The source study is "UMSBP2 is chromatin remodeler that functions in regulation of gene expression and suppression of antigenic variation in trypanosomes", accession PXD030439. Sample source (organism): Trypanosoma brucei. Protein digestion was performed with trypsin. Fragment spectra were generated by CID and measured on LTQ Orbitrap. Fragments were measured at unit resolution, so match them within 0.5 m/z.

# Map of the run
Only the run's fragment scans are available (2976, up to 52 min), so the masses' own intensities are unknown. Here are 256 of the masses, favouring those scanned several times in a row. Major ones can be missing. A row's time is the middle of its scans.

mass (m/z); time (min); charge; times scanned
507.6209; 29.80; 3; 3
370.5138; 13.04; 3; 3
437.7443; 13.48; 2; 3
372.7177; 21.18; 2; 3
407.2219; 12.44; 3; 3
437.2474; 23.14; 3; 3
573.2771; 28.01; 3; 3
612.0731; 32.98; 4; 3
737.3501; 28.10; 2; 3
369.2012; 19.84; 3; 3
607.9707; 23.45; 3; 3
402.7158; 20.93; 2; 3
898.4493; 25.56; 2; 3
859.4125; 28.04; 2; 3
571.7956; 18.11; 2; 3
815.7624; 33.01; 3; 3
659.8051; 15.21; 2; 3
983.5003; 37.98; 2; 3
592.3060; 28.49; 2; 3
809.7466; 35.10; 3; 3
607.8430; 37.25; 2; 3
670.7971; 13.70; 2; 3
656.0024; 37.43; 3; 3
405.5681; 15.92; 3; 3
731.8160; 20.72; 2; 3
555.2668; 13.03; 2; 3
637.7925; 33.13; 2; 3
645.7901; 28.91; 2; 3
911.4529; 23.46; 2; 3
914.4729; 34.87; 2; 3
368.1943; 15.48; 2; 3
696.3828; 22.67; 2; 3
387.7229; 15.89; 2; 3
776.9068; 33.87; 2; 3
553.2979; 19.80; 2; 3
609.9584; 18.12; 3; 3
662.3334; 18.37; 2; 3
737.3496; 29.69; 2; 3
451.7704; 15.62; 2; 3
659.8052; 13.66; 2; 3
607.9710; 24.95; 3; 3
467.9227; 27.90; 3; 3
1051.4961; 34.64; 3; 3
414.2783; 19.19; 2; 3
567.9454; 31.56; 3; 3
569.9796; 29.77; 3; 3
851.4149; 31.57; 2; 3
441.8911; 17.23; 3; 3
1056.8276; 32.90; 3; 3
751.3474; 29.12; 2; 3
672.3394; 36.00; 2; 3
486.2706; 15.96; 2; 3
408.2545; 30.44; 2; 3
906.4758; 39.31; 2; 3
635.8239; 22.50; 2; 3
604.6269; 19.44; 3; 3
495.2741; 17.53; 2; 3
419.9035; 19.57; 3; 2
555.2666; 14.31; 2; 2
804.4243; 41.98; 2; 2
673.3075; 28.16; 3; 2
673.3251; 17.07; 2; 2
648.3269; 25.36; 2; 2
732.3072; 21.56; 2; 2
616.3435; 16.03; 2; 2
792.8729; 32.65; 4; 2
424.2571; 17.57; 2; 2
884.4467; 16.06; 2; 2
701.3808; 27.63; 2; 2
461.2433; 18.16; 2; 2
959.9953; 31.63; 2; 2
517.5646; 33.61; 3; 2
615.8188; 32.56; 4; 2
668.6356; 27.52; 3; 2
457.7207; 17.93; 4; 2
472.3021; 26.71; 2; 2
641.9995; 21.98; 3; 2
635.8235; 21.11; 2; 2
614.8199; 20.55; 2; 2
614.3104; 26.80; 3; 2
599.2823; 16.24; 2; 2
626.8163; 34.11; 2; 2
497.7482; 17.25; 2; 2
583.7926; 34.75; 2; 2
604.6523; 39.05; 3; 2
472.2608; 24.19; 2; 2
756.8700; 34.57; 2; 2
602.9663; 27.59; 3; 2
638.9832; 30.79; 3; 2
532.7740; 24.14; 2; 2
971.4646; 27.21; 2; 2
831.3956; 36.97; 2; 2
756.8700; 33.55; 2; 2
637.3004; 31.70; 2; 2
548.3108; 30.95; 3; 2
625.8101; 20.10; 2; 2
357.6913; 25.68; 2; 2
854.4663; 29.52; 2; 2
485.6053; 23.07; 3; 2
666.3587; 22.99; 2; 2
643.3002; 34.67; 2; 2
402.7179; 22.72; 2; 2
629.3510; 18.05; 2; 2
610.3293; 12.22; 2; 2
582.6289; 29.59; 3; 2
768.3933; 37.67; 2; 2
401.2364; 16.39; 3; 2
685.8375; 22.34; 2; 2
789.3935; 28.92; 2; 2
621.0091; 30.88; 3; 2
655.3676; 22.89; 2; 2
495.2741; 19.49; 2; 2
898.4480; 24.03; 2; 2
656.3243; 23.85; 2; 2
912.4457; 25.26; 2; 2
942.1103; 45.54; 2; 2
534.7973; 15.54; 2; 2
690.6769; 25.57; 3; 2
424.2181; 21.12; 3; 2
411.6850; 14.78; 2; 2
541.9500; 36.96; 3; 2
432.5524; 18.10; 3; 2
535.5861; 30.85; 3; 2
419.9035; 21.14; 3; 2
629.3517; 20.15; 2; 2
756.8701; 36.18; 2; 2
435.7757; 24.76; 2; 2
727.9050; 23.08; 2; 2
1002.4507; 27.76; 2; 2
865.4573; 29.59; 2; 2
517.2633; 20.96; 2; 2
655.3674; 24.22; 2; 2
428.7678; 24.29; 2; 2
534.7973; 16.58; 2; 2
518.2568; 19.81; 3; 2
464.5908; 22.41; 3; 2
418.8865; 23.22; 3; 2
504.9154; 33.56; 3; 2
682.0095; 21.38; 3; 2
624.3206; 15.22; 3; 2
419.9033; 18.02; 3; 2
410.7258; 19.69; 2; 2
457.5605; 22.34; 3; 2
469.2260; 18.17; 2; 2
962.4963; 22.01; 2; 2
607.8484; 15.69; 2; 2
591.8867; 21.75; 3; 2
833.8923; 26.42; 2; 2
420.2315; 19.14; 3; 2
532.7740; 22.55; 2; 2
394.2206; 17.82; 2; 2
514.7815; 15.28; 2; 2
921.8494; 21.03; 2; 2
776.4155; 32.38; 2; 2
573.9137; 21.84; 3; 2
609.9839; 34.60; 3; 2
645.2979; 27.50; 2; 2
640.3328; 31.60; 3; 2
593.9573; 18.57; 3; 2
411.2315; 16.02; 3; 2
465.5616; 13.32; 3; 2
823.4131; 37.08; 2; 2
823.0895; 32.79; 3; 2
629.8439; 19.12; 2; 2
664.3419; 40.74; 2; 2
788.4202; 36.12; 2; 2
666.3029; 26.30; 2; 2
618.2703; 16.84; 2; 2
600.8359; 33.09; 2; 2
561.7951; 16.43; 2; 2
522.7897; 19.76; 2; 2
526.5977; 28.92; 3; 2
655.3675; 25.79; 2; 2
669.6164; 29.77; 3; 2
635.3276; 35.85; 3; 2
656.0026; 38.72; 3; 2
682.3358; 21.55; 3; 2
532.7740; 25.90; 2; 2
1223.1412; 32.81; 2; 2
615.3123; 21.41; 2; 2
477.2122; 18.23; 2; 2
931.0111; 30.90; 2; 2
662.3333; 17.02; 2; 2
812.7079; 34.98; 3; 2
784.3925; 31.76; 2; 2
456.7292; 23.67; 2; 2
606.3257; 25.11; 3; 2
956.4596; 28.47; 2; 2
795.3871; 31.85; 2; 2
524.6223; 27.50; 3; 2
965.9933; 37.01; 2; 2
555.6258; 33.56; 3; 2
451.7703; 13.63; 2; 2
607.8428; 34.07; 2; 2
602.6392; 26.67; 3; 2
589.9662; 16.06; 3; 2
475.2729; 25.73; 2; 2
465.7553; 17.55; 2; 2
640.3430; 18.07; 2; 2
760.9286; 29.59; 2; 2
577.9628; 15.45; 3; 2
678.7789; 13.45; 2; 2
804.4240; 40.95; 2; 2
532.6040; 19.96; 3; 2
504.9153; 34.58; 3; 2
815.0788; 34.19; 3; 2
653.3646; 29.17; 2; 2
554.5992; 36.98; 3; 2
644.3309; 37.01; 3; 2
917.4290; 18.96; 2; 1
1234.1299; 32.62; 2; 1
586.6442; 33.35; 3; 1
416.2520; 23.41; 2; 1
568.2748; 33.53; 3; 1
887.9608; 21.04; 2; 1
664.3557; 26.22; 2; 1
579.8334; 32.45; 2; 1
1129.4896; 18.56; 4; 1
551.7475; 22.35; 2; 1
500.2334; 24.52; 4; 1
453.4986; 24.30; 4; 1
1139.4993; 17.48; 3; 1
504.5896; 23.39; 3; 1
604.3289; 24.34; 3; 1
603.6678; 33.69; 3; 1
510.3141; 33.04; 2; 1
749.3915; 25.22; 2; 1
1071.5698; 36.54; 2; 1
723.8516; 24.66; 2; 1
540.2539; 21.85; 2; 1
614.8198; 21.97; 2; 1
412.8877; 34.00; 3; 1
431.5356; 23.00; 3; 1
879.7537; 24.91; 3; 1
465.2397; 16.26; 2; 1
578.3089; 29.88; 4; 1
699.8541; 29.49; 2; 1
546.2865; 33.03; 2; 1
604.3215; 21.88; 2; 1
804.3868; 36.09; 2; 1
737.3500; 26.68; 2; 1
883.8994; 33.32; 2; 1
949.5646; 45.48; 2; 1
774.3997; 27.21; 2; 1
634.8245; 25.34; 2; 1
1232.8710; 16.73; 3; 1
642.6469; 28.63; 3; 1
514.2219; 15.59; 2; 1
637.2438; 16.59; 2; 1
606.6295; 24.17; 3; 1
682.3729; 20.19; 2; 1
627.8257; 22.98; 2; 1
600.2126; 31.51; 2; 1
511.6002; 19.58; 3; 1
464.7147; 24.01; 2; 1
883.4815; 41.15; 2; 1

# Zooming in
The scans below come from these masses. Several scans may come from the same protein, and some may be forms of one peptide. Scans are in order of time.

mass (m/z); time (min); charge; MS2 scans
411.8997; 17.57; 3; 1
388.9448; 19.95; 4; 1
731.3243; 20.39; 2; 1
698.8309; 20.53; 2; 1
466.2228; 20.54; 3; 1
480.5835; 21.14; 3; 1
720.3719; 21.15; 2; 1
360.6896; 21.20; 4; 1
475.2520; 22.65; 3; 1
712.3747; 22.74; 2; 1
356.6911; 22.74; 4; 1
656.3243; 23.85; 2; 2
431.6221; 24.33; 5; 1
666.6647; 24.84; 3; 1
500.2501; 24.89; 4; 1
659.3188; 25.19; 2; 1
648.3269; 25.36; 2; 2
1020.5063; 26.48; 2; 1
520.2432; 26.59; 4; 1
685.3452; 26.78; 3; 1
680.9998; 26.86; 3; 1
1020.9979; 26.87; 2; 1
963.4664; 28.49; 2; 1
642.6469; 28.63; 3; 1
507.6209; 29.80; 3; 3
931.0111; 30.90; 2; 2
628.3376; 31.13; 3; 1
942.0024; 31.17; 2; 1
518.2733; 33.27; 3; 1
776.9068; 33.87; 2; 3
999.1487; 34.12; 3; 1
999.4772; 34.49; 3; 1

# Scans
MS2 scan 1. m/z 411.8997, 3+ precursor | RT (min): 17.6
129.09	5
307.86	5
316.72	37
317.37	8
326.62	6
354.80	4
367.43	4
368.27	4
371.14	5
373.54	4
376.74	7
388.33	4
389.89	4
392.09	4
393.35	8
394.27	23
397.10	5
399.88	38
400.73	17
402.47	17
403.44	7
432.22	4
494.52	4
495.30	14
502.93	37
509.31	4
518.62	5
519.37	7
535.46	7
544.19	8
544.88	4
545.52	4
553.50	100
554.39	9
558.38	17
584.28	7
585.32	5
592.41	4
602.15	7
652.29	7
Match: KTSGIDLSKER [90%]
Protein: Heat shock 70 kDa protein, mitochondrial, putative (Tb06.4F7.750, Q585X3)
Peak labels: 553.50 is y10^2 | 502.93 is y9^2 | 316.72 is y5^2 | 544.19 is y10-H2O^2 | 519.37 is y4 | 602.15 is b6 | 432.22 is y3

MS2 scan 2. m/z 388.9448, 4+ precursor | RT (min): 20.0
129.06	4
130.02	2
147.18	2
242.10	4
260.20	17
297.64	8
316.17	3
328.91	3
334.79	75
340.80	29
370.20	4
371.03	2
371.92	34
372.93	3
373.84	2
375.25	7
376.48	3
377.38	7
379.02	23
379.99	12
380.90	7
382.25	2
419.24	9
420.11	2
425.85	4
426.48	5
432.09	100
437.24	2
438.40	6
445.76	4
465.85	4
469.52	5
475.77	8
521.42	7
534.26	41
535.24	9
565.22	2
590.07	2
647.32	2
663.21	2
Match: RFDDEHIQHDIK [99%]
Protein: Heat shock 70 kDa protein, mitochondrial, putative (Tb06.4F7.750, Q585X3)
Peak labels: 432.09 is b10^3 | 534.26 is b4 | 340.80 is y8^3 | 379.02 is y9^3 | 260.20 is y2 | 535.24 is b4 iso1 | 419.24 is b3 | 521.42 is b8^2 | 377.38 is y6^2 | 375.25 is y3 | 445.76 is y7^2 | 647.32 is b10^2 | 663.21 is b5 | 147.18 is y1 | 420.11 is b3 iso1

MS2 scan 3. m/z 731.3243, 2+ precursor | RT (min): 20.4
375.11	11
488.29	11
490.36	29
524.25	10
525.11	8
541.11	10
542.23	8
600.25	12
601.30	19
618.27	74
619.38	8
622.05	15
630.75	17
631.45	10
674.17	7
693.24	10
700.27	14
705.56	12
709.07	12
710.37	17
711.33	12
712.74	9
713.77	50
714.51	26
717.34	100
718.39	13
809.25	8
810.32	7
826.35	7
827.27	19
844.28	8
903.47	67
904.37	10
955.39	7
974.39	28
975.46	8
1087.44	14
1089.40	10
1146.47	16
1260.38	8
Match: SNNGDAWVQDGNGK [99%]
Protein: Heat shock 70 kDa protein, mitochondrial, putative (Tb06.4F7.750, Q585X3)
Peak labels: 717.34 is y7 | 618.27 is y6 | 903.47 is y8 | 490.36 is y5 | 974.39 is y9 | 601.30 is y6-NH3 | 827.27 is b8-NH3 | 630.75 is y12^2 | 1146.47 is y11 | 700.27 is y7-NH3 | 1087.44 is b10 | 718.39 is y7 iso1 | 600.25 is y6-H2O | 375.11 is y4 | 904.37 is y8 iso1 | 541.11 is b6-H2O | 1089.40 is y10 | 844.28 is b8 | 975.46 is y9 iso1 | 619.38 is y6 iso1 | 955.39 is b9-NH3 | 826.35 is b8-H2O

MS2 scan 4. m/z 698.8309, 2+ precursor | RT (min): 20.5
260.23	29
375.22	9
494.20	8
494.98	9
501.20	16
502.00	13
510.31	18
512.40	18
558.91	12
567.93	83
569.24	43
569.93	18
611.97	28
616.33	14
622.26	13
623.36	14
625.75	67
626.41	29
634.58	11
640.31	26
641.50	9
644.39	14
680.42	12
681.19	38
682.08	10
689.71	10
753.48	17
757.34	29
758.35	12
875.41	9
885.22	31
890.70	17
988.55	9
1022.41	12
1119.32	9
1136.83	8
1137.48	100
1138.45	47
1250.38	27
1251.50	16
Against scan 2, the neutral mass is about 156.10 Da lighter. Recurring here: scan 2's y2 and y3. Shifted by that mass, divided by the ion's charge: scan 2's b10^2 to 569.24 (b9^2 here).
Match: FDDEHIQHDIK [98%]
Protein: Heat shock 70 kDa protein, mitochondrial, putative (Tb06.4F7.750, Q585X3)
Peak labels: 1137.48 is b9 | 567.93 is y9^2 | 625.75 is y10^2 or b10^2 | 1138.45 is b9 iso1 | 569.24 is b9^2 | 885.22 is b7 | 757.34 is b6 | 260.23 is y2 | 1250.38 is b10 | 640.31 is y5 | 510.31 is y8^2 | 512.40 is y4 | 890.70 is y7 | 753.48 is y6 | 1251.50 is b10 iso1 | 616.33 is y10-H2O^2 or a5 | 623.36 is y5-NH3 | 644.39 is b5 | 622.26 is y5-H2O | 558.91 is y9-H2O^2 | 1022.41 is b8 | 758.35 is b6 iso1 | 689.71 is prec-H2O^2 | 641.50 is y5 iso1 | 375.22 is y3 | 494.20 is y4-H2O

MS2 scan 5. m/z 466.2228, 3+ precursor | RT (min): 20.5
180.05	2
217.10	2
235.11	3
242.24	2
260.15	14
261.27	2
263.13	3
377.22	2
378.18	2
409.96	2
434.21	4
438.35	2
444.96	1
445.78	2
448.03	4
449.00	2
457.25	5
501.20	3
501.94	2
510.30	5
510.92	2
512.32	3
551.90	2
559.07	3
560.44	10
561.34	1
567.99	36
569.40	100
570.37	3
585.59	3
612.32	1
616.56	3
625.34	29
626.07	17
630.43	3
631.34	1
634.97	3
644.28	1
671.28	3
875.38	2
Same neutral mass as scan 4, at another charge and at about the same time. Recurring here: scan 4's b5, b9^2, y2, y4, y8^2 and y9^2.
Match: FDDEHIQHDIK [99%]
Protein: Heat shock 70 kDa protein, mitochondrial, putative (Tb06.4F7.750, Q585X3)
Peak labels: 569.40 is b9^2 | 567.99 is y9^2 | 625.34 is y10^2 | 626.07 is b10^2 | 260.15 is y2 | 560.44 is b9-H2O^2 | 510.30 is y8^2 | 434.21 is b7-H2O^2 | 263.13 is b2 | 235.11 is a2 | 512.32 is y4 | 377.22 is y6^2 | 644.28 is b5

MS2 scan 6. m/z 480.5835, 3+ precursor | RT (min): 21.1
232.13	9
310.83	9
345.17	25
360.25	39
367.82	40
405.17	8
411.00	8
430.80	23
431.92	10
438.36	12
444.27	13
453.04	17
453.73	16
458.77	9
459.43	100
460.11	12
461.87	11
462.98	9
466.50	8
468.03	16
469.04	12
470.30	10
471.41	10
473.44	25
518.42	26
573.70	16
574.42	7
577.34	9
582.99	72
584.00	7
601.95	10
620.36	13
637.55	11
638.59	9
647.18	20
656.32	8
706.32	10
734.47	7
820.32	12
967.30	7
Match: M[+15.9949]KETAENFLGRK [99%]
Protein: Heat shock 70 kDa protein, mitochondrial, putative (Tb06.4F7.750, Q585X3)
Peak labels: 582.99 is y10^2 | 367.82 is y6^2 | 360.25 is y3 | 518.42 is y9^2 | 473.44 is y4 | 647.18 is y11^2 or b11^2 | 468.03 is y8^2 | 620.36 is y5 | 820.32 is b7 | 706.32 is b6 | 577.34 is b5 | 458.77 is y8-H2O^2 | 310.83 is y5^2 | 405.17 is b3 | 411.00 is b7^2 | 967.30 is b8 | 734.47 is y6

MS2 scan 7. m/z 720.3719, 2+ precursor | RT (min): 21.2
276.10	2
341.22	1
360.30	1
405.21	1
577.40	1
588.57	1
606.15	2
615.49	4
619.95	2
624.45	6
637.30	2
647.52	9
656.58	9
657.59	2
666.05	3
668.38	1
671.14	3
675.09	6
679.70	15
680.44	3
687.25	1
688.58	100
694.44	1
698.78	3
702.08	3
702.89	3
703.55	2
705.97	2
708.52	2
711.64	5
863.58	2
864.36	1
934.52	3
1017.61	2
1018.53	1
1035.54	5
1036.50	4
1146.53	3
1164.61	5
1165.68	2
Match: M[+15.9949]KETAENFLGRK [99%]
Protein: Heat shock 70 kDa protein, mitochondrial, putative (Tb06.4F7.750, Q585X3)
Peak labels: 1035.54 is y9 | 1164.61 is y10 | 1036.50 is y9 iso1 | 934.52 is y8 | 1146.53 is y10-H2O | 863.58 is y7 | 1165.68 is y10 iso1 | 1017.61 is y9-H2O | 276.10 is b2 | 405.21 is b3

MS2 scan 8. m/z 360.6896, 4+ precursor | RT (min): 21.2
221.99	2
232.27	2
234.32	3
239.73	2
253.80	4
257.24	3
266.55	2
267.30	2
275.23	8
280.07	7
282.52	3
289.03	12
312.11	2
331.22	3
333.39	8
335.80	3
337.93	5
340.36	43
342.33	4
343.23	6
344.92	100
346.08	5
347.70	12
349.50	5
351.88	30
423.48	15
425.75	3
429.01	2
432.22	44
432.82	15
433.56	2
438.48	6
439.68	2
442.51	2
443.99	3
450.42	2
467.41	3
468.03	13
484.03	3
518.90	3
Match: M[+15.9949]KETAENFLGRK [80%]
Protein: Heat shock 70 kDa protein, mitochondrial, putative (Tb06.4F7.750, Q585X3), if the peptide is right
Peak labels: 344.92 is b6-H2O^2 | 432.22 is y7^2 or b11^3 | 423.48 is y7-H2O^2 | 468.03 is y8^2

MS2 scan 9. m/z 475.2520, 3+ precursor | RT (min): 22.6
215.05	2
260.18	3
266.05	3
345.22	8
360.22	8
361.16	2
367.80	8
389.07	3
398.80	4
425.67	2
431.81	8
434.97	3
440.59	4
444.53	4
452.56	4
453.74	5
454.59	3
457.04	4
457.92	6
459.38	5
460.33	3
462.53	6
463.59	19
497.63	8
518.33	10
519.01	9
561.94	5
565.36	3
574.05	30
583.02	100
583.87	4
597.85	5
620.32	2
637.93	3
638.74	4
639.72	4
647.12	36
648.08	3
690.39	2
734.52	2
Compared with scan 6, the neutral mass is about 15.99 Da lighter. Shared peaks include that scan's y3, y5, y6, y6^2, y9^2 and y10^2. Shifted by that mass: scan 6's b6 to 690.39.
Match: MKETAENFLGRK [99%]
Protein: Heat shock 70 kDa protein, mitochondrial, putative (Tb06.4F7.750, Q585X3)
Peak labels: 583.02 is y10^2 | 647.12 is y11^2 | 574.05 is y10-H2O^2 | 518.33 is y9^2 | 367.80 is y6^2 | 431.81 is y11^3 | 360.22 is y3 | 260.18 is b2 | 620.32 is y5 | 734.52 is y6 | 690.39 is b6

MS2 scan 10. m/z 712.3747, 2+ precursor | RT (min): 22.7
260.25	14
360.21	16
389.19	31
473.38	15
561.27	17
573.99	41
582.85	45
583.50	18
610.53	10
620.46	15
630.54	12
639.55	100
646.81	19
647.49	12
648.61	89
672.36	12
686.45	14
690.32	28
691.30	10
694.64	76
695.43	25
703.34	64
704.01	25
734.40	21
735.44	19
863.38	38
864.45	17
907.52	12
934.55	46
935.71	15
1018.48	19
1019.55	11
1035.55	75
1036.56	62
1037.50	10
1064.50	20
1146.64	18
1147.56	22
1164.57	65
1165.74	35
Same neutral mass as scan 9, in a different charge state and at about the same time. Recurring here: that scan's b2, b6, y3, y5, y6, y10^2 and y11^2.
Match: MKETAENFLGRK [99%]
Protein: Heat shock 70 kDa protein, mitochondrial, putative (Tb06.4F7.750, Q585X3)
Peak labels: 639.55 is b11^2 | 1035.55 is y9 | 1164.57 is y10 | 703.34 is prec-H2O^2 | 1036.56 is y9 iso1 | 934.55 is y8 | 582.85 is y10^2 | 863.38 is y7 | 1165.74 is y10 iso1 | 389.19 is b3 | 690.32 is b6 | 1147.56 is y10-NH3 | 734.40 is y6 | 1064.50 is b9 | 1018.48 is y9-NH3 | 646.81 is y11^2 | 1146.64 is y10-H2O | 561.27 is b5 | 864.45 is y7 iso1 | 360.21 is y3 | 935.71 is y8 iso1 | 620.46 is y5 | 473.38 is y4 | 260.25 is b2 | 672.36 is b6-H2O | 1019.55 is y9-NH3 iso1 | 691.30 is b6 iso1

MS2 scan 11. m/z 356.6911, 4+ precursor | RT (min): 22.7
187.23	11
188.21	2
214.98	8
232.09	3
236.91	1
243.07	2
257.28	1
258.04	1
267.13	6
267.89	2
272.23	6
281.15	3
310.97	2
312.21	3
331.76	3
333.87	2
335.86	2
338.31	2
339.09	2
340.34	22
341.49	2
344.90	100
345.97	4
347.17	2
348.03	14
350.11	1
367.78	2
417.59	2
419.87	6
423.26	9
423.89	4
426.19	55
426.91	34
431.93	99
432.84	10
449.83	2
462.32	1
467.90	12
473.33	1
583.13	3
Match: MKETAENFLGRK [99%]
Protein: Heat shock 70 kDa protein, mitochondrial, putative (Tb06.4F7.750, Q585X3)
Peak labels: 431.93 is y11^3 or y7^2 | 426.91 is b11^3 | 467.90 is y8^2 | 423.26 is y7-H2O^2 | 281.15 is b5^2 | 232.09 is a2 | 243.07 is b2-NH3 | 367.78 is y6^2

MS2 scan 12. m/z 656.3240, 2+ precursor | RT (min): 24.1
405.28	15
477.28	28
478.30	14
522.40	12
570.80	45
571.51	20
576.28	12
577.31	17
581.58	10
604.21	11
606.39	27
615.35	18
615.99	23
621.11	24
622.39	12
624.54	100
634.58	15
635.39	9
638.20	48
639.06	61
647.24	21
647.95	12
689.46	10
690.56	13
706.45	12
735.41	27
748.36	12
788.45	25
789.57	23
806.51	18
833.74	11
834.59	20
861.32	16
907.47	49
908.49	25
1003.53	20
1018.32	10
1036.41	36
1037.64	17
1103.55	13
Against scan 6, this peptide measures about 128.10 Da lighter. The peaks in common include scan 6's b3, b5 and b6. Moved by the same mass: scan 6's y6 to 606.39 (y5 here).
Match: M[+15.9949]KETAENFLGR [99%]
Protein: Heat shock 70 kDa protein, mitochondrial, putative (Tb06.4F7.750, Q585X3)
Peak labels: 907.47 is y8 | 1036.41 is y9 | 735.41 is y6 | 606.39 is y5 | 788.45 is y7-H2O | 908.49 is y8 iso1 | 647.24 is prec-H2O^2 | 806.51 is y7 | 577.31 is b5 | 405.28 is b3 | 706.45 is b6

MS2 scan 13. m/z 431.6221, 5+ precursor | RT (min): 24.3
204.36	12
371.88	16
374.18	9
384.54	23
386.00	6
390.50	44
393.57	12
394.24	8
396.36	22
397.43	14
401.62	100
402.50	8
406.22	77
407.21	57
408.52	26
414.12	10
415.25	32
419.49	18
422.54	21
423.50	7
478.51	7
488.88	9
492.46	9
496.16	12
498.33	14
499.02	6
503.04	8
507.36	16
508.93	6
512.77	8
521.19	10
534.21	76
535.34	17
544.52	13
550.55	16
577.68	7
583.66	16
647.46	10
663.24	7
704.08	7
Compared with scan 2, this peptide measures about 601.32 Da heavier. Recurring here: that scan's b4, b5, b8^2 and b10^2.
Match: RFDDEHIQHDIKNVPYK [99%]
Protein: Heat shock 70 kDa protein, mitochondrial, putative (Tb06.4F7.750, Q585X3)
Peak labels: 534.21 is b4 | 535.34 is b4 iso1 | 550.55 is b13^3 | 204.36 is y3^2 | 521.19 is b8^2 | 647.46 is b10^2 | 488.88 is y8^2 | 663.24 is b5 | 704.08 is b11^2

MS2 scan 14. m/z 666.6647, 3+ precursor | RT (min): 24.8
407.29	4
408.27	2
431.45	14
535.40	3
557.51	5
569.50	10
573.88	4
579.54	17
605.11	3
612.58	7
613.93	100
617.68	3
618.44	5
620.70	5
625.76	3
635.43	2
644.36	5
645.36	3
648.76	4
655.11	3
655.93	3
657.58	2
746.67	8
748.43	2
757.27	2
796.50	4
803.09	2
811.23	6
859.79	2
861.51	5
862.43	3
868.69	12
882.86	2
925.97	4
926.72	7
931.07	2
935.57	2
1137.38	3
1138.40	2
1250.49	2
Compared with scan 4, the neutral mass is about 601.33 Da heavier. Shared peaks include that scan's b5, b6, b9, b9^2 and b10. Moved by the same mass, divided by the ion's charge: scan 4's y2 to 861.51 (y7 here), y8^2 to 811.23 (y13^2 here), y9^2 to 868.69 (y14^2 here).
Match: FDDEHIQHDIKNVPYK [99%]
Protein: Heat shock 70 kDa protein, mitochondrial, putative (Tb06.4F7.750, Q585X3)
Peak labels: 579.54 is y14^3 | 431.45 is y7^2 | 868.69 is y14^2 | 569.50 is b9^2 | 811.23 is y13^2 | 861.51 is y7 | 644.36 is b5 | 557.51 is y9^2 | 407.29 is y3 | 925.97 is y15^2 | 796.50 is b13^2 | 625.76 is b10^2 | 862.43 is y7 iso1 | 1137.38 is b9 | 1250.49 is b10 | 748.43 is y6 | 1138.40 is b9 iso1 | 757.27 is b6

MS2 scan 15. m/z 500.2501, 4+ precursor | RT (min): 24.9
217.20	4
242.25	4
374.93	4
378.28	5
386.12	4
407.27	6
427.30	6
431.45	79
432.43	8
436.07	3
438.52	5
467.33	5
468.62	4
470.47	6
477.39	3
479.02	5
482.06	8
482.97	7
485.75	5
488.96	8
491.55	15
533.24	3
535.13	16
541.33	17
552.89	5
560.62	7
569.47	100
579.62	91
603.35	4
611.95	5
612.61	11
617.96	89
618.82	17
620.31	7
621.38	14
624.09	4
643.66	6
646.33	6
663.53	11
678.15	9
Same neutral mass as scan 14, in a different charge state and at about the same time. Recurring here: that scan's b9^2, y3, y7^2 and y14^3.
Match: FDDEHIQHDIKNVPYK [99%]
Protein: Heat shock 70 kDa protein, mitochondrial, putative (Tb06.4F7.750, Q585X3)
Peak labels: 569.47 is b9^2 | 579.62 is y14^3 | 617.96 is y15^3 or b15^3 | 431.45 is y7^2 | 541.33 is y13^3 | 621.38 is y10^2 | 678.15 is y11^2 | 620.31 is y5 | 407.27 is y3 | 378.28 is b3 | 603.35 is y5-NH3

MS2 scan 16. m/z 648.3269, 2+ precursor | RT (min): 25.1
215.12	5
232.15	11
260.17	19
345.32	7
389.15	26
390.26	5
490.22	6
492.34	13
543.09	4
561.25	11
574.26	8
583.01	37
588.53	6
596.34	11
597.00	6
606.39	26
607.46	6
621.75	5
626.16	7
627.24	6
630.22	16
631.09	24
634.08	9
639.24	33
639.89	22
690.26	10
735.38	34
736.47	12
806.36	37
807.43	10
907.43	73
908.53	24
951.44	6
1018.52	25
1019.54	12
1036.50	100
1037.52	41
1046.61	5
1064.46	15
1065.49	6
Relative to scan 12, the neutral mass is about 15.99 Da lighter. The peaks in common include scan 12's y5, y6, y7, y8 and y9. Moved by the same mass: scan 12's b3 to 389.15, b5 to 561.25, b6 to 690.26.
Match: MKETAENFLGR [99%]
Protein: Heat shock 70 kDa protein, mitochondrial, putative (Tb06.4F7.750, Q585X3)
Peak labels: 1036.50 is y9 | 907.43 is y8 | 1037.52 is y9 iso1 | 583.01 is y10^2 | 806.36 is y7 | 735.38 is y6 | 639.24 is prec-H2O^2 | 606.39 is y5 | 389.15 is b3 | 1018.52 is y9-H2O | 908.53 is y8 iso1 | 260.17 is b2 | 1064.46 is b9 | 492.34 is y4 | 736.47 is y6 iso1 | 1019.54 is y9-H2O iso1 | 561.25 is b5 | 232.15 is y2 or a2 | 807.43 is y7 iso1 | 690.26 is b6 | 345.32 is y3 | 607.46 is y5 iso1 | 490.22 is b4 | 1065.49 is b9 iso1 | 951.44 is b8 | 390.26 is b3 iso1 | 1046.61 is b9-H2O | 215.12 is y2-NH3

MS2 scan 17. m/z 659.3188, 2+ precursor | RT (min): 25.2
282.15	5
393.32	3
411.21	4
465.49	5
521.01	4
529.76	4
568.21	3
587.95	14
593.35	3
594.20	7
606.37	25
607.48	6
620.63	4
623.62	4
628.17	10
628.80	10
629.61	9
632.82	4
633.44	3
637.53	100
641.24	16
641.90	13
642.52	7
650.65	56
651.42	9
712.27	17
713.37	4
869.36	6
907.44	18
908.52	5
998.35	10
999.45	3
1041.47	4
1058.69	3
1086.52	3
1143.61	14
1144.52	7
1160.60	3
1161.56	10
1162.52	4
Relative to scan 16, the neutral mass is about 21.98 Da heavier. Shared peaks include scan 16's y5 and y8. Shifted by that mass: scan 16's b3 to 411.21, b6 to 712.27, b9 to 1086.52.
Match: MKETAENFLGR and a sodium ion in place of a proton (+21.982 Da), position not fixed by the fragments [90%]
Protein: Heat shock 70 kDa protein, mitochondrial, putative (Tb06.4F7.750, Q585X3)
Peak labels: 650.65 is prec-H2O^2 | 606.37 is y5 | 907.44 is y8 | 712.27 is b6 | 1143.61 is b10 | 1144.52 is b10 iso1 | 607.48 is y5 iso1 | 908.52 is y8 iso1 | 411.21 is b3 | 713.37 is b6 iso1 | 1041.47 is y9-NH3 | 529.76 is y9^2 | 1086.52 is b9 | 393.32 is b3-H2O

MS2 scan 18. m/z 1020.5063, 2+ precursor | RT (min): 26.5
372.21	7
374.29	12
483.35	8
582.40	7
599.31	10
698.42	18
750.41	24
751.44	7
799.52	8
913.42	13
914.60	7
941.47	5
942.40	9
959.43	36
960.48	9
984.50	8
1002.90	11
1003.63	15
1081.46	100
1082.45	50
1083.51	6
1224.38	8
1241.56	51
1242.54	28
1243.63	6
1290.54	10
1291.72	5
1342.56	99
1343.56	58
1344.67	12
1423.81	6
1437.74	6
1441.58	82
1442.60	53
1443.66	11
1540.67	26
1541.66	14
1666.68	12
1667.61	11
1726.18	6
Match: KVSNAVVTC[+57.0215]PAYFNDAQR [99%]
Protein: Heat shock 70 kDa protein, mitochondrial, putative (Tb06.4F7.750, Q585X3)
Peak labels: 1081.46 is y9 | 1342.56 is y11 | 1441.58 is y12 | 1343.56 is y11 iso1 | 1442.60 is y12 iso1 | 1241.56 is y10 | 1082.45 is y9 iso1 | 959.43 is b9 | 1242.54 is y10 iso1 | 1540.67 is y13 | 750.41 is y6 | 698.42 is b7 | 1541.66 is y13 iso1 | 913.42 is y7 | 374.29 is y3 | 1666.68 is b15 | 1667.61 is b15 iso1 | 1290.54 is b12 | 599.31 is b6 | 942.40 is b9-NH3 | 960.48 is b9 iso1 | 483.35 is b5-NH3 | 984.50 is y8 | 1224.38 is y10-NH3 | 799.52 is b8 | 751.44 is y6 iso1 | 582.40 is b6-NH3 | 914.60 is y7 iso1 | 1437.74 is b13 | 941.47 is b9-H2O | 1291.72 is b12 iso1

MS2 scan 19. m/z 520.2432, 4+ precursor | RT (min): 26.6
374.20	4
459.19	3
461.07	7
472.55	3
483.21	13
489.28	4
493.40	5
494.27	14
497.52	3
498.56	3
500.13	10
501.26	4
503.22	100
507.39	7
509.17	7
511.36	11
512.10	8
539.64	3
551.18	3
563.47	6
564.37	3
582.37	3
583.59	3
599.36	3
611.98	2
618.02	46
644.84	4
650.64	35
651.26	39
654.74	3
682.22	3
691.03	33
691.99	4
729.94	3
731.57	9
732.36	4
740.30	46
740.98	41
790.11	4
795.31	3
Match: none found

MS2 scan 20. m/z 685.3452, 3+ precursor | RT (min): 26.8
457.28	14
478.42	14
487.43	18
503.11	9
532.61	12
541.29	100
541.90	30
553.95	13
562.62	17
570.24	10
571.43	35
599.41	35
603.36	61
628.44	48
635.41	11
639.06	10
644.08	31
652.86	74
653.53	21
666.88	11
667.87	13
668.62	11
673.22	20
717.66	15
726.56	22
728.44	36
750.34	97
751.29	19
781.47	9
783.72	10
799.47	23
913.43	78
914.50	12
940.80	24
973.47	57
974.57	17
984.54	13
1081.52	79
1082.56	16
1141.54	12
Against scan 18, the neutral mass is about 14.02 Da heavier. The peaks in common include scan 18's b6, b8, y6, y7, y8 and y9. Shifted by that mass: that scan's b9 to 973.47.
Match: KVSNAVVTC[+71.0371]PAYFNDAQR [90%]
Protein: Heat shock 70 kDa protein, mitochondrial, putative (Tb06.4F7.750, Q585X3)
Peak labels: 541.29 is y9^2 | 750.34 is y6 | 1081.52 is y9 | 913.43 is y7 | 652.86 is b12^2 | 603.36 is y5 | 973.47 is b9 | 628.44 is y10^2 | 728.44 is y12^2 | 571.43 is b11^2 | 599.41 is b6 | 644.08 is b12-H2O^2 | 940.80 is b17^2 | 799.47 is b8 | 726.56 is b13^2 | 751.29 is y6 iso1 | 487.43 is b9^2 | 974.57 is b9 iso1 | 1082.56 is y9 iso1 | 457.28 is y7^2 | 478.42 is b9-H2O^2 | 984.54 is y8 | 1141.54 is b11 | 914.50 is y7 iso1 | 783.72 is b14^2 | 781.47 is b8-H2O

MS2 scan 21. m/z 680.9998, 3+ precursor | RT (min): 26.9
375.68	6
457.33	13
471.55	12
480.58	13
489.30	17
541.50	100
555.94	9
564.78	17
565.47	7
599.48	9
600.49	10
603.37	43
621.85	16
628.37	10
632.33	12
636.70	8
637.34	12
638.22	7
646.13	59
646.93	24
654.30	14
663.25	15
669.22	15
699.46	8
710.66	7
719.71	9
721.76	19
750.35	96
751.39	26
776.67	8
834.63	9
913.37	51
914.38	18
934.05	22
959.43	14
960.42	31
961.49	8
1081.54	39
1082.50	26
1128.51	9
Against scan 18, the neutral mass is about 0.98 Da heavier. Recurring here: scan 18's y6, y7 and y9.
Match: KVSN[+0.9840]AVVTC[+57.0215]PAYFNDAQR [85%]
Protein: Heat shock 70 kDa protein, mitochondrial, putative (Tb06.4F7.750, Q585X3)
Peak labels: 541.50 is y9^2 | 750.35 is y6 | 646.13 is b12^2 | 913.37 is y7 | 603.37 is y5 | 1081.54 is y9 | 960.42 is b9 | 751.39 is y6 iso1 | 1082.50 is y9 iso1 | 934.05 is b17^2 | 721.76 is y12^2 | 914.38 is y7 iso1 | 564.78 is b11^2 | 489.30 is y4 | 457.33 is y7^2 | 637.34 is b12-H2O^2 | 600.49 is b6 | 555.94 is b11-H2O^2 | 1128.51 is b11 | 719.71 is b13^2 | 834.63 is b15^2 | 699.46 is b7 | 961.49 is b9 iso1 | 776.67 is b14^2 | 375.68 is y6^2

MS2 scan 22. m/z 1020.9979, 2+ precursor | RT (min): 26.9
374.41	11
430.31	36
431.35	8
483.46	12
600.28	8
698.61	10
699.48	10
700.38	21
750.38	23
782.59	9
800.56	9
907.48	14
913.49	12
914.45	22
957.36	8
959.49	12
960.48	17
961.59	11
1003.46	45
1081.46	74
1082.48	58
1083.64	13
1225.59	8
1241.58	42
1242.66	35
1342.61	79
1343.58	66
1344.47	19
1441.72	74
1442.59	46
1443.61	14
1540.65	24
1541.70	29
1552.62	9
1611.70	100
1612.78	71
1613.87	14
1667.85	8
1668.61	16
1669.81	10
Same neutral mass as scan 21, at another charge and at about the same time. Recurring here: scan 21's b6, b7, b9, y6, y7 and y9.
Match: KVSN[+0.9840]AVVTC[+57.0215]PAYFNDAQR [95%]
Protein: Heat shock 70 kDa protein, mitochondrial, putative (Tb06.4F7.750, Q585X3)
Peak labels: 1611.70 is y14 | 1342.61 is y11 | 1081.46 is y9 | 1441.72 is y12 | 1612.78 is y14 iso1 | 1343.58 is y11 iso1 | 1082.48 is y9 iso1 | 1442.59 is y12 iso1 | 1241.58 is y10 | 430.31 is b4 | 1242.66 is y10 iso1 | 1540.65 is y13 | 750.38 is y6 | 960.48 is b9 | 907.48 is y16^2 | 913.49 is y7 | 374.41 is y3 | 961.59 is b9 iso1 | 699.48 is b7 | 782.59 is b8-H2O | 800.56 is b8 | 1667.85 is b15 | 600.28 is b6 | 431.35 is b4 iso1

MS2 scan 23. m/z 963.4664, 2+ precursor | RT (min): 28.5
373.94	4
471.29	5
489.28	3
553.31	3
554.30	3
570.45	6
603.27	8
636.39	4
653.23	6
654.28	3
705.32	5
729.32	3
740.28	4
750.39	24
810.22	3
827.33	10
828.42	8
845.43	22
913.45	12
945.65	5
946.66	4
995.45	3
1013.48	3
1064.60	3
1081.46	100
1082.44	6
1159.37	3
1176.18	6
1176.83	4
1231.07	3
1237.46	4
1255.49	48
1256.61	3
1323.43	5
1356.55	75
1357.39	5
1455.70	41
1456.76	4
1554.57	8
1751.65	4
Relative to scan 20, this peptide measures about 128.10 Da lighter. The peaks in common include scan 20's y5, y6, y7 and y9. Shifted by that mass: scan 20's b6 to 471.29 (b5 here), b9 to 845.43 (b8 here), b11 to 1013.48 (b10 here).
Match: VSNAVVTC[+71.0371]PAYFNDAQR [90%]
Protein: Heat shock 70 kDa protein, mitochondrial, putative (Tb06.4F7.750, Q585X3)
Peak labels: 1081.46 is y9 | 1356.55 is y11 | 1255.49 is y10 | 1455.70 is y12 | 750.39 is y6 | 845.43 is b8 | 913.45 is y7 | 827.33 is b8-H2O | 1554.57 is y13 | 603.27 is y5 | 653.23 is b7-H2O | 570.45 is b6 | 1082.44 is y9 iso1 | 1357.39 is y11 iso1 | 471.29 is b5 | 1456.76 is y12 iso1 | 1237.46 is y10-H2O | 1751.65 is b16 | 1013.48 is b10 | 1064.60 is y9-NH3 | 489.28 is y4 | 553.31 is b6-NH3 | 995.45 is b10-H2O | 1256.61 is y10 iso1

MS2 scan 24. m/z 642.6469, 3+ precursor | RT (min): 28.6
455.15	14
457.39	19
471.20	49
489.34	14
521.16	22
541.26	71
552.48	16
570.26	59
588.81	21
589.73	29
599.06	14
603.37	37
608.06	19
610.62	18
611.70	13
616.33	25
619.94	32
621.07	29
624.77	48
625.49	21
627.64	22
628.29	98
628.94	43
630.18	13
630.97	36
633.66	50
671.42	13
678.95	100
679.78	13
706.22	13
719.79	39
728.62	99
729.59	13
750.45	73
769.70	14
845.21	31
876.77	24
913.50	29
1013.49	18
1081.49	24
The same neutral mass as scan 23, in a different charge state and at about the same time. Recurring here: that scan's b6, b8, b10, y4, y5, y6, y7 and y9.
Match: VSNAVVTC[+71.0371]PAYFNDAQR [90%]
Protein: Heat shock 70 kDa protein, mitochondrial, putative (Tb06.4F7.750, Q585X3)
Peak labels: 678.95 is y11^2 | 728.62 is y12^2 | 628.29 is y10^2 | 750.45 is y6 | 541.26 is y9^2 | 570.26 is b6 | 471.20 is b5 | 719.79 is b13^2 | 603.37 is y5 | 845.21 is b8 | 913.50 is y7 | 1081.49 is y9 | 876.77 is b16^2 | 588.81 is b11^2 | 457.39 is y7^2 | 1013.49 is b10 | 489.34 is y4 | 671.42 is b7

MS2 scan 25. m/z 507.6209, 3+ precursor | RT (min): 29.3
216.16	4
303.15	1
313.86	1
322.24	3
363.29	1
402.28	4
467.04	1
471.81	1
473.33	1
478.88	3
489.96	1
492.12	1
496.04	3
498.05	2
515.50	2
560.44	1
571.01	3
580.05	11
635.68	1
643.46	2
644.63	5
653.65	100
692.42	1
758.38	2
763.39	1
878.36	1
Match: SKFESLADKLVQR [99%]
Protein: Heat shock 70 kDa protein, mitochondrial, putative (Tb06.4F7.750, Q585X3)
Peak labels: 653.65 is y11^2 | 580.05 is y10^2 | 644.63 is y11-H2O^2 | 402.28 is y3 | 216.16 is b2 | 571.01 is y10-H2O^2 | 478.88 is y12^3 | 322.24 is y5^2 | 643.46 is y5

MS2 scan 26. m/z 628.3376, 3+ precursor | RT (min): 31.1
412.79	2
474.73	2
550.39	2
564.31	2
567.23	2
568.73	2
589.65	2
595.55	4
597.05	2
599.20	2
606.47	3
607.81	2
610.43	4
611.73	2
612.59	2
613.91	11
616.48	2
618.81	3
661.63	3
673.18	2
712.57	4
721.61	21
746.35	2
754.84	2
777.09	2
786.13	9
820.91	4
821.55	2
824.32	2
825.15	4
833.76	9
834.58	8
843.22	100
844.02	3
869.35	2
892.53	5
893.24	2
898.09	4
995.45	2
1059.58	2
Match: not identified

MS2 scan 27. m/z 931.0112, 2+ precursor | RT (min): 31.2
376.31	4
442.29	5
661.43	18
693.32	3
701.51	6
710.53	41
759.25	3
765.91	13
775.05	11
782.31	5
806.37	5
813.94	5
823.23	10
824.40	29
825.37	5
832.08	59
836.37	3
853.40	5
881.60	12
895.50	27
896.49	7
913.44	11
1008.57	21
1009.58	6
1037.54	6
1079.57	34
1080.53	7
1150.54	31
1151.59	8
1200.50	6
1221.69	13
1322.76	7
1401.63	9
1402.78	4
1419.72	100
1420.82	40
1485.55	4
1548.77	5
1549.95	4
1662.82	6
Match: VVNEPTAAALAYGLDKTK [99%]
Protein: Heat shock 70 kDa protein, mitochondrial, putative (Tb06.4F7.750, Q585X3)
Peak labels: 1419.72 is y14 | 832.08 is y16^2 | 710.53 is y14^2 | 1420.82 is y14 iso1 | 1079.57 is y10 | 1150.54 is y11 | 824.40 is y7 | 895.50 is y8 | 1008.57 is y9 | 661.43 is y6 | 765.91 is y15-H2O^2 | 1221.69 is y12 | 881.60 is y17^2 | 775.05 is y15^2 | 1151.59 is y11 iso1 | 1080.53 is y10 iso1 | 896.49 is y8 iso1 | 1322.76 is y13 | 701.51 is y14-H2O^2 | 1662.82 is y16 | 1200.50 is b12 | 1037.54 is b11 | 782.31 is b8 | 806.37 is y7-H2O | 853.40 is b9 | 442.29 is b4 | 1548.77 is y15 | 1549.95 is y15 iso1 | 376.31 is y3 | 693.32 is b7-H2O | 836.37 is b9-NH3

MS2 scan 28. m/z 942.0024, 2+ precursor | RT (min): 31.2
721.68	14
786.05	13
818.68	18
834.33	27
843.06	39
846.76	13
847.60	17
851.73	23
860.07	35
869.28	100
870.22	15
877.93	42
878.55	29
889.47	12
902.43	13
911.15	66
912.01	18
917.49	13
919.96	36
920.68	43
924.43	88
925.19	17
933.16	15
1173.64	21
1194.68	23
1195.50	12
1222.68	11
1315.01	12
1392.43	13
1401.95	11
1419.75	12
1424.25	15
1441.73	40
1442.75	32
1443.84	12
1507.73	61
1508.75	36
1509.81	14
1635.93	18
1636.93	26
Match: unassigned

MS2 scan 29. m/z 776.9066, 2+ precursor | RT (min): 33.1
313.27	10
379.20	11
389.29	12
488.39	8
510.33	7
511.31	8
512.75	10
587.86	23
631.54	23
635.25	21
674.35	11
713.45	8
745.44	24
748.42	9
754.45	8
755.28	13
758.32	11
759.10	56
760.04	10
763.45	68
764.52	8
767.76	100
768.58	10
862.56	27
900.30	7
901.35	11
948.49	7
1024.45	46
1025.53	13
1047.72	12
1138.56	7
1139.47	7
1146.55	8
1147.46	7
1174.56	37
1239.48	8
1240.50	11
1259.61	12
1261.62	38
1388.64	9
Match: QYSPSQVGAFVLEK [99%]
Protein: Heat shock 70 kDa protein, mitochondrial, putative (Tb06.4F7.750, Q585X3)
Peak labels: 767.76 is prec-H2O^2 | 763.45 is y7 | 1261.62 is y12 | 1174.56 is y11 | 862.56 is y8 | 745.44 is y7-H2O | 587.86 is y11^2 | 631.54 is y12^2 | 635.25 is y5 | 389.29 is y3 | 1259.61 is b12-H2O | 674.35 is b6-NH3 | 379.20 is b3 | 901.35 is b9-NH3 | 1388.64 is b13-H2O | 1146.55 is b11-H2O | 764.52 is y7 iso1 | 488.39 is y4 | 900.30 is b9-H2O

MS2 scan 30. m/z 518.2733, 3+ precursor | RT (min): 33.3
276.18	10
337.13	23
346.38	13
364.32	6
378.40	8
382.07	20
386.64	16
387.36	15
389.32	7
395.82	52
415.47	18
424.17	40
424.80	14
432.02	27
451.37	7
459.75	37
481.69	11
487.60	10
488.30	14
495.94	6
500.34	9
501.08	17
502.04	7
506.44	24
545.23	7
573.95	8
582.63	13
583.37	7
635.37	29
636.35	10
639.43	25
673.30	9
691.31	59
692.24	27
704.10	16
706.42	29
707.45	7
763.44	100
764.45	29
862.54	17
Same neutral mass as scan 29, in a different charge state and at about the same time. Shared peaks include scan 29's y3, y4, y5, y7 and y8.
Match: QYSPSQVGAFVLEK [99%]
Protein: Heat shock 70 kDa protein, mitochondrial, putative (Tb06.4F7.750, Q585X3)
Peak labels: 763.44 is y7 | 691.31 is b6 | 395.82 is b7^2 | 424.17 is b8^2 | 459.75 is b9^2 | 706.42 is y6 | 764.45 is y7 iso1 | 635.37 is y5 | 432.02 is y8^2 | 692.24 is b6 iso1 | 639.43 is b12^2 | 862.54 is y8 | 704.10 is b13^2 or y13-H2O^2 | 488.30 is y4 | 276.18 is y2 | 636.35 is y5 iso1 | 673.30 is b6-H2O | 573.95 is b11-H2O^2 | 389.32 is y3 | 545.23 is b5-H2O | 707.45 is y6 iso1 | 495.94 is y9^2

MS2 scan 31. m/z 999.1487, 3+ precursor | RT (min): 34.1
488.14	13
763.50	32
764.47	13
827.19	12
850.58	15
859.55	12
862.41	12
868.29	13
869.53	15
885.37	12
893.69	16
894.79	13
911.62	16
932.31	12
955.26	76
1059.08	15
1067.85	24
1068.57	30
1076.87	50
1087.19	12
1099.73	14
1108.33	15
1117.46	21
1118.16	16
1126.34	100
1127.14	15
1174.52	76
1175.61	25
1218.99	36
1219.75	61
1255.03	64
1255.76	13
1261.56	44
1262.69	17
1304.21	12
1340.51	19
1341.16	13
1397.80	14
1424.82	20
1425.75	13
Relative to scan 29, the neutral mass is about 1442.63 Da heavier. Shared peaks include that scan's y7, y8, y11 and y12.
Match: SNNGDAWVQDGNGKQYSPSQVGAFVLEK [99%]
Protein: Heat shock 70 kDa protein, mitochondrial, putative (Tb06.4F7.750, Q585X3)
Peak labels: 1126.34 is y21^2 | 955.26 is y18^2 | 1174.52 is y11 | 1255.03 is y23^2 or b24^2 | 1076.87 is y20^2 | 1261.56 is y12 | 1218.99 is y22^2 | 763.50 is y7 | 1175.61 is y11 iso1 | 1424.82 is y13 | 1340.51 is y25^2 | 1262.69 is y12 iso1 | 911.62 is b17^2 | 869.53 is y16^2 | 1397.80 is y26^2 | 1425.75 is y13 iso1 | 868.29 is b16^2 | 488.14 is b5 or y4 | 764.47 is y7 iso1 | 932.31 is y26^3 | 862.41 is y8 | 1304.21 is b25^2

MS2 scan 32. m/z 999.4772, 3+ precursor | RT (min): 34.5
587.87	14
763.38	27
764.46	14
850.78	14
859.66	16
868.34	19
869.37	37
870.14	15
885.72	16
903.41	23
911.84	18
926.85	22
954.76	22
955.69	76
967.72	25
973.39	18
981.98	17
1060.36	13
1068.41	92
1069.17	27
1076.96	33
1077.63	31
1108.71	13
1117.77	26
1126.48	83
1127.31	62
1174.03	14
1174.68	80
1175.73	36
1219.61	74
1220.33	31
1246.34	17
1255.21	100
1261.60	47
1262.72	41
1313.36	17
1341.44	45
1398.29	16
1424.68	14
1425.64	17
Compared with scan 31, the neutral mass is about 0.99 Da heavier. Recurring here: scan 31's y7, y11, y12, y13, y16^2, y18^2, y20^2 and y26^2.
Match: SNNGDAWVQDGN[+0.9840]GKQYSPSQVGAFVLEK [90%]
Protein: Heat shock 70 kDa protein, mitochondrial, putative (Tb06.4F7.750, Q585X3)
Peak labels: 1255.21 is b24^2 or y23^2 | 1068.41 is b20^2 | 1126.48 is y21^2 or b11-H2O | 1174.68 is y11 | 955.69 is y18^2 | 1219.61 is y22^2 | 1261.60 is y12 | 1341.44 is y25^2 | 1262.72 is y12 iso1 | 869.37 is y16^2 | 1175.73 is y11 iso1 | 1076.96 is y20^2 | 1077.63 is y10 | 763.38 is y7 | 1117.77 is b21^2 or y21-H2O^2 | 868.34 is b16^2 | 911.84 is b17^2 | 1425.64 is b27^2 | 1398.29 is y26^2 | 764.46 is y7 iso1 | 587.87 is y11^2 | 1424.68 is y13 | 1108.71 is b21-H2O^2

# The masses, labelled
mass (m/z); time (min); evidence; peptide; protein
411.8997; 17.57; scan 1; KTSGIDLSKER; Tb06.4F7.750
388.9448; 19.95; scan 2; RFDDEHIQHDIK; Tb06.4F7.750
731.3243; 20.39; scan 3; SNNGDAWVQDGNGK; Tb06.4F7.750
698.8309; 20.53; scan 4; FDDEHIQHDIK; Tb06.4F7.750
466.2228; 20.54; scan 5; FDDEHIQHDIK; Tb06.4F7.750
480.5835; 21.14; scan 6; M[+15.9949]KETAENFLGRK; Tb06.4F7.750
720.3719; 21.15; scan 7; M[+15.9949]KETAENFLGRK; Tb06.4F7.750
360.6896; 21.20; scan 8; M[+15.9949]KETAENFLGRK (uncertain); Tb06.4F7.750, if the peptide is right
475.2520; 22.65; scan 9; MKETAENFLGRK; Tb06.4F7.750
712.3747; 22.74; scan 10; MKETAENFLGRK; Tb06.4F7.750
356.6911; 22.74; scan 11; MKETAENFLGRK; Tb06.4F7.750
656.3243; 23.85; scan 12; M[+15.9949]KETAENFLGR; Tb06.4F7.750
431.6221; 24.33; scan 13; RFDDEHIQHDIKNVPYK; Tb06.4F7.750
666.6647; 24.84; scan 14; FDDEHIQHDIKNVPYK; Tb06.4F7.750
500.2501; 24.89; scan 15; FDDEHIQHDIKNVPYK; Tb06.4F7.750
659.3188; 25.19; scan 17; MKETAENFLGR plus a sodium ion in place of a proton (+21.982 Da), site not determined; Tb06.4F7.750
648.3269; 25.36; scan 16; MKETAENFLGR; Tb06.4F7.750
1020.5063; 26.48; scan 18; KVSNAVVTC[+57.0215]PAYFNDAQR; Tb06.4F7.750
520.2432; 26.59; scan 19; unknown; -
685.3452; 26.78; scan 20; KVSNAVVTC[+71.0371]PAYFNDAQR; Tb06.4F7.750
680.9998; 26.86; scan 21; KVSN[+0.9840]AVVTC[+57.0215]PAYFNDAQR; Tb06.4F7.750
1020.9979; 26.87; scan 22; KVSN[+0.9840]AVVTC[+57.0215]PAYFNDAQR; Tb06.4F7.750
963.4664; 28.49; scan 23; VSNAVVTC[+71.0371]PAYFNDAQR; Tb06.4F7.750
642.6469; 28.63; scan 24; VSNAVVTC[+71.0371]PAYFNDAQR; Tb06.4F7.750
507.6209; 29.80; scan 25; SKFESLADKLVQR; Tb06.4F7.750
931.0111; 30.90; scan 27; VVNEPTAAALAYGLDKTK; Tb06.4F7.750
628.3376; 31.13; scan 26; unknown; -
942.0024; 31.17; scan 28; unknown; -
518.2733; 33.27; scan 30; QYSPSQVGAFVLEK; Tb06.4F7.750
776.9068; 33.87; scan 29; QYSPSQVGAFVLEK; Tb06.4F7.750
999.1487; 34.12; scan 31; SNNGDAWVQDGNGKQYSPSQVGAFVLEK; Tb06.4F7.750
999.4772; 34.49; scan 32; SNNGDAWVQDGN[+0.9840]GKQYSPSQVGAFVLEK; Tb06.4F7.750

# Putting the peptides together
- Scans 1, 2, 3, 4, 5, 6, 7, 9, 10, 11, 12, 13, 14, 15, 16, 17, 18, 20, 21, 22, 23, 24, 25, 27, 29, 30, 31 and 32: 14 peptides of Heat shock 70 kDa protein, mitochondrial, putative (Tb06.4F7.750, Q585X3). These scans cover residues 100-116, 120-176, 193-210, 266-276 and 323-335 of its 657 residues. Scan 8 may belong here too.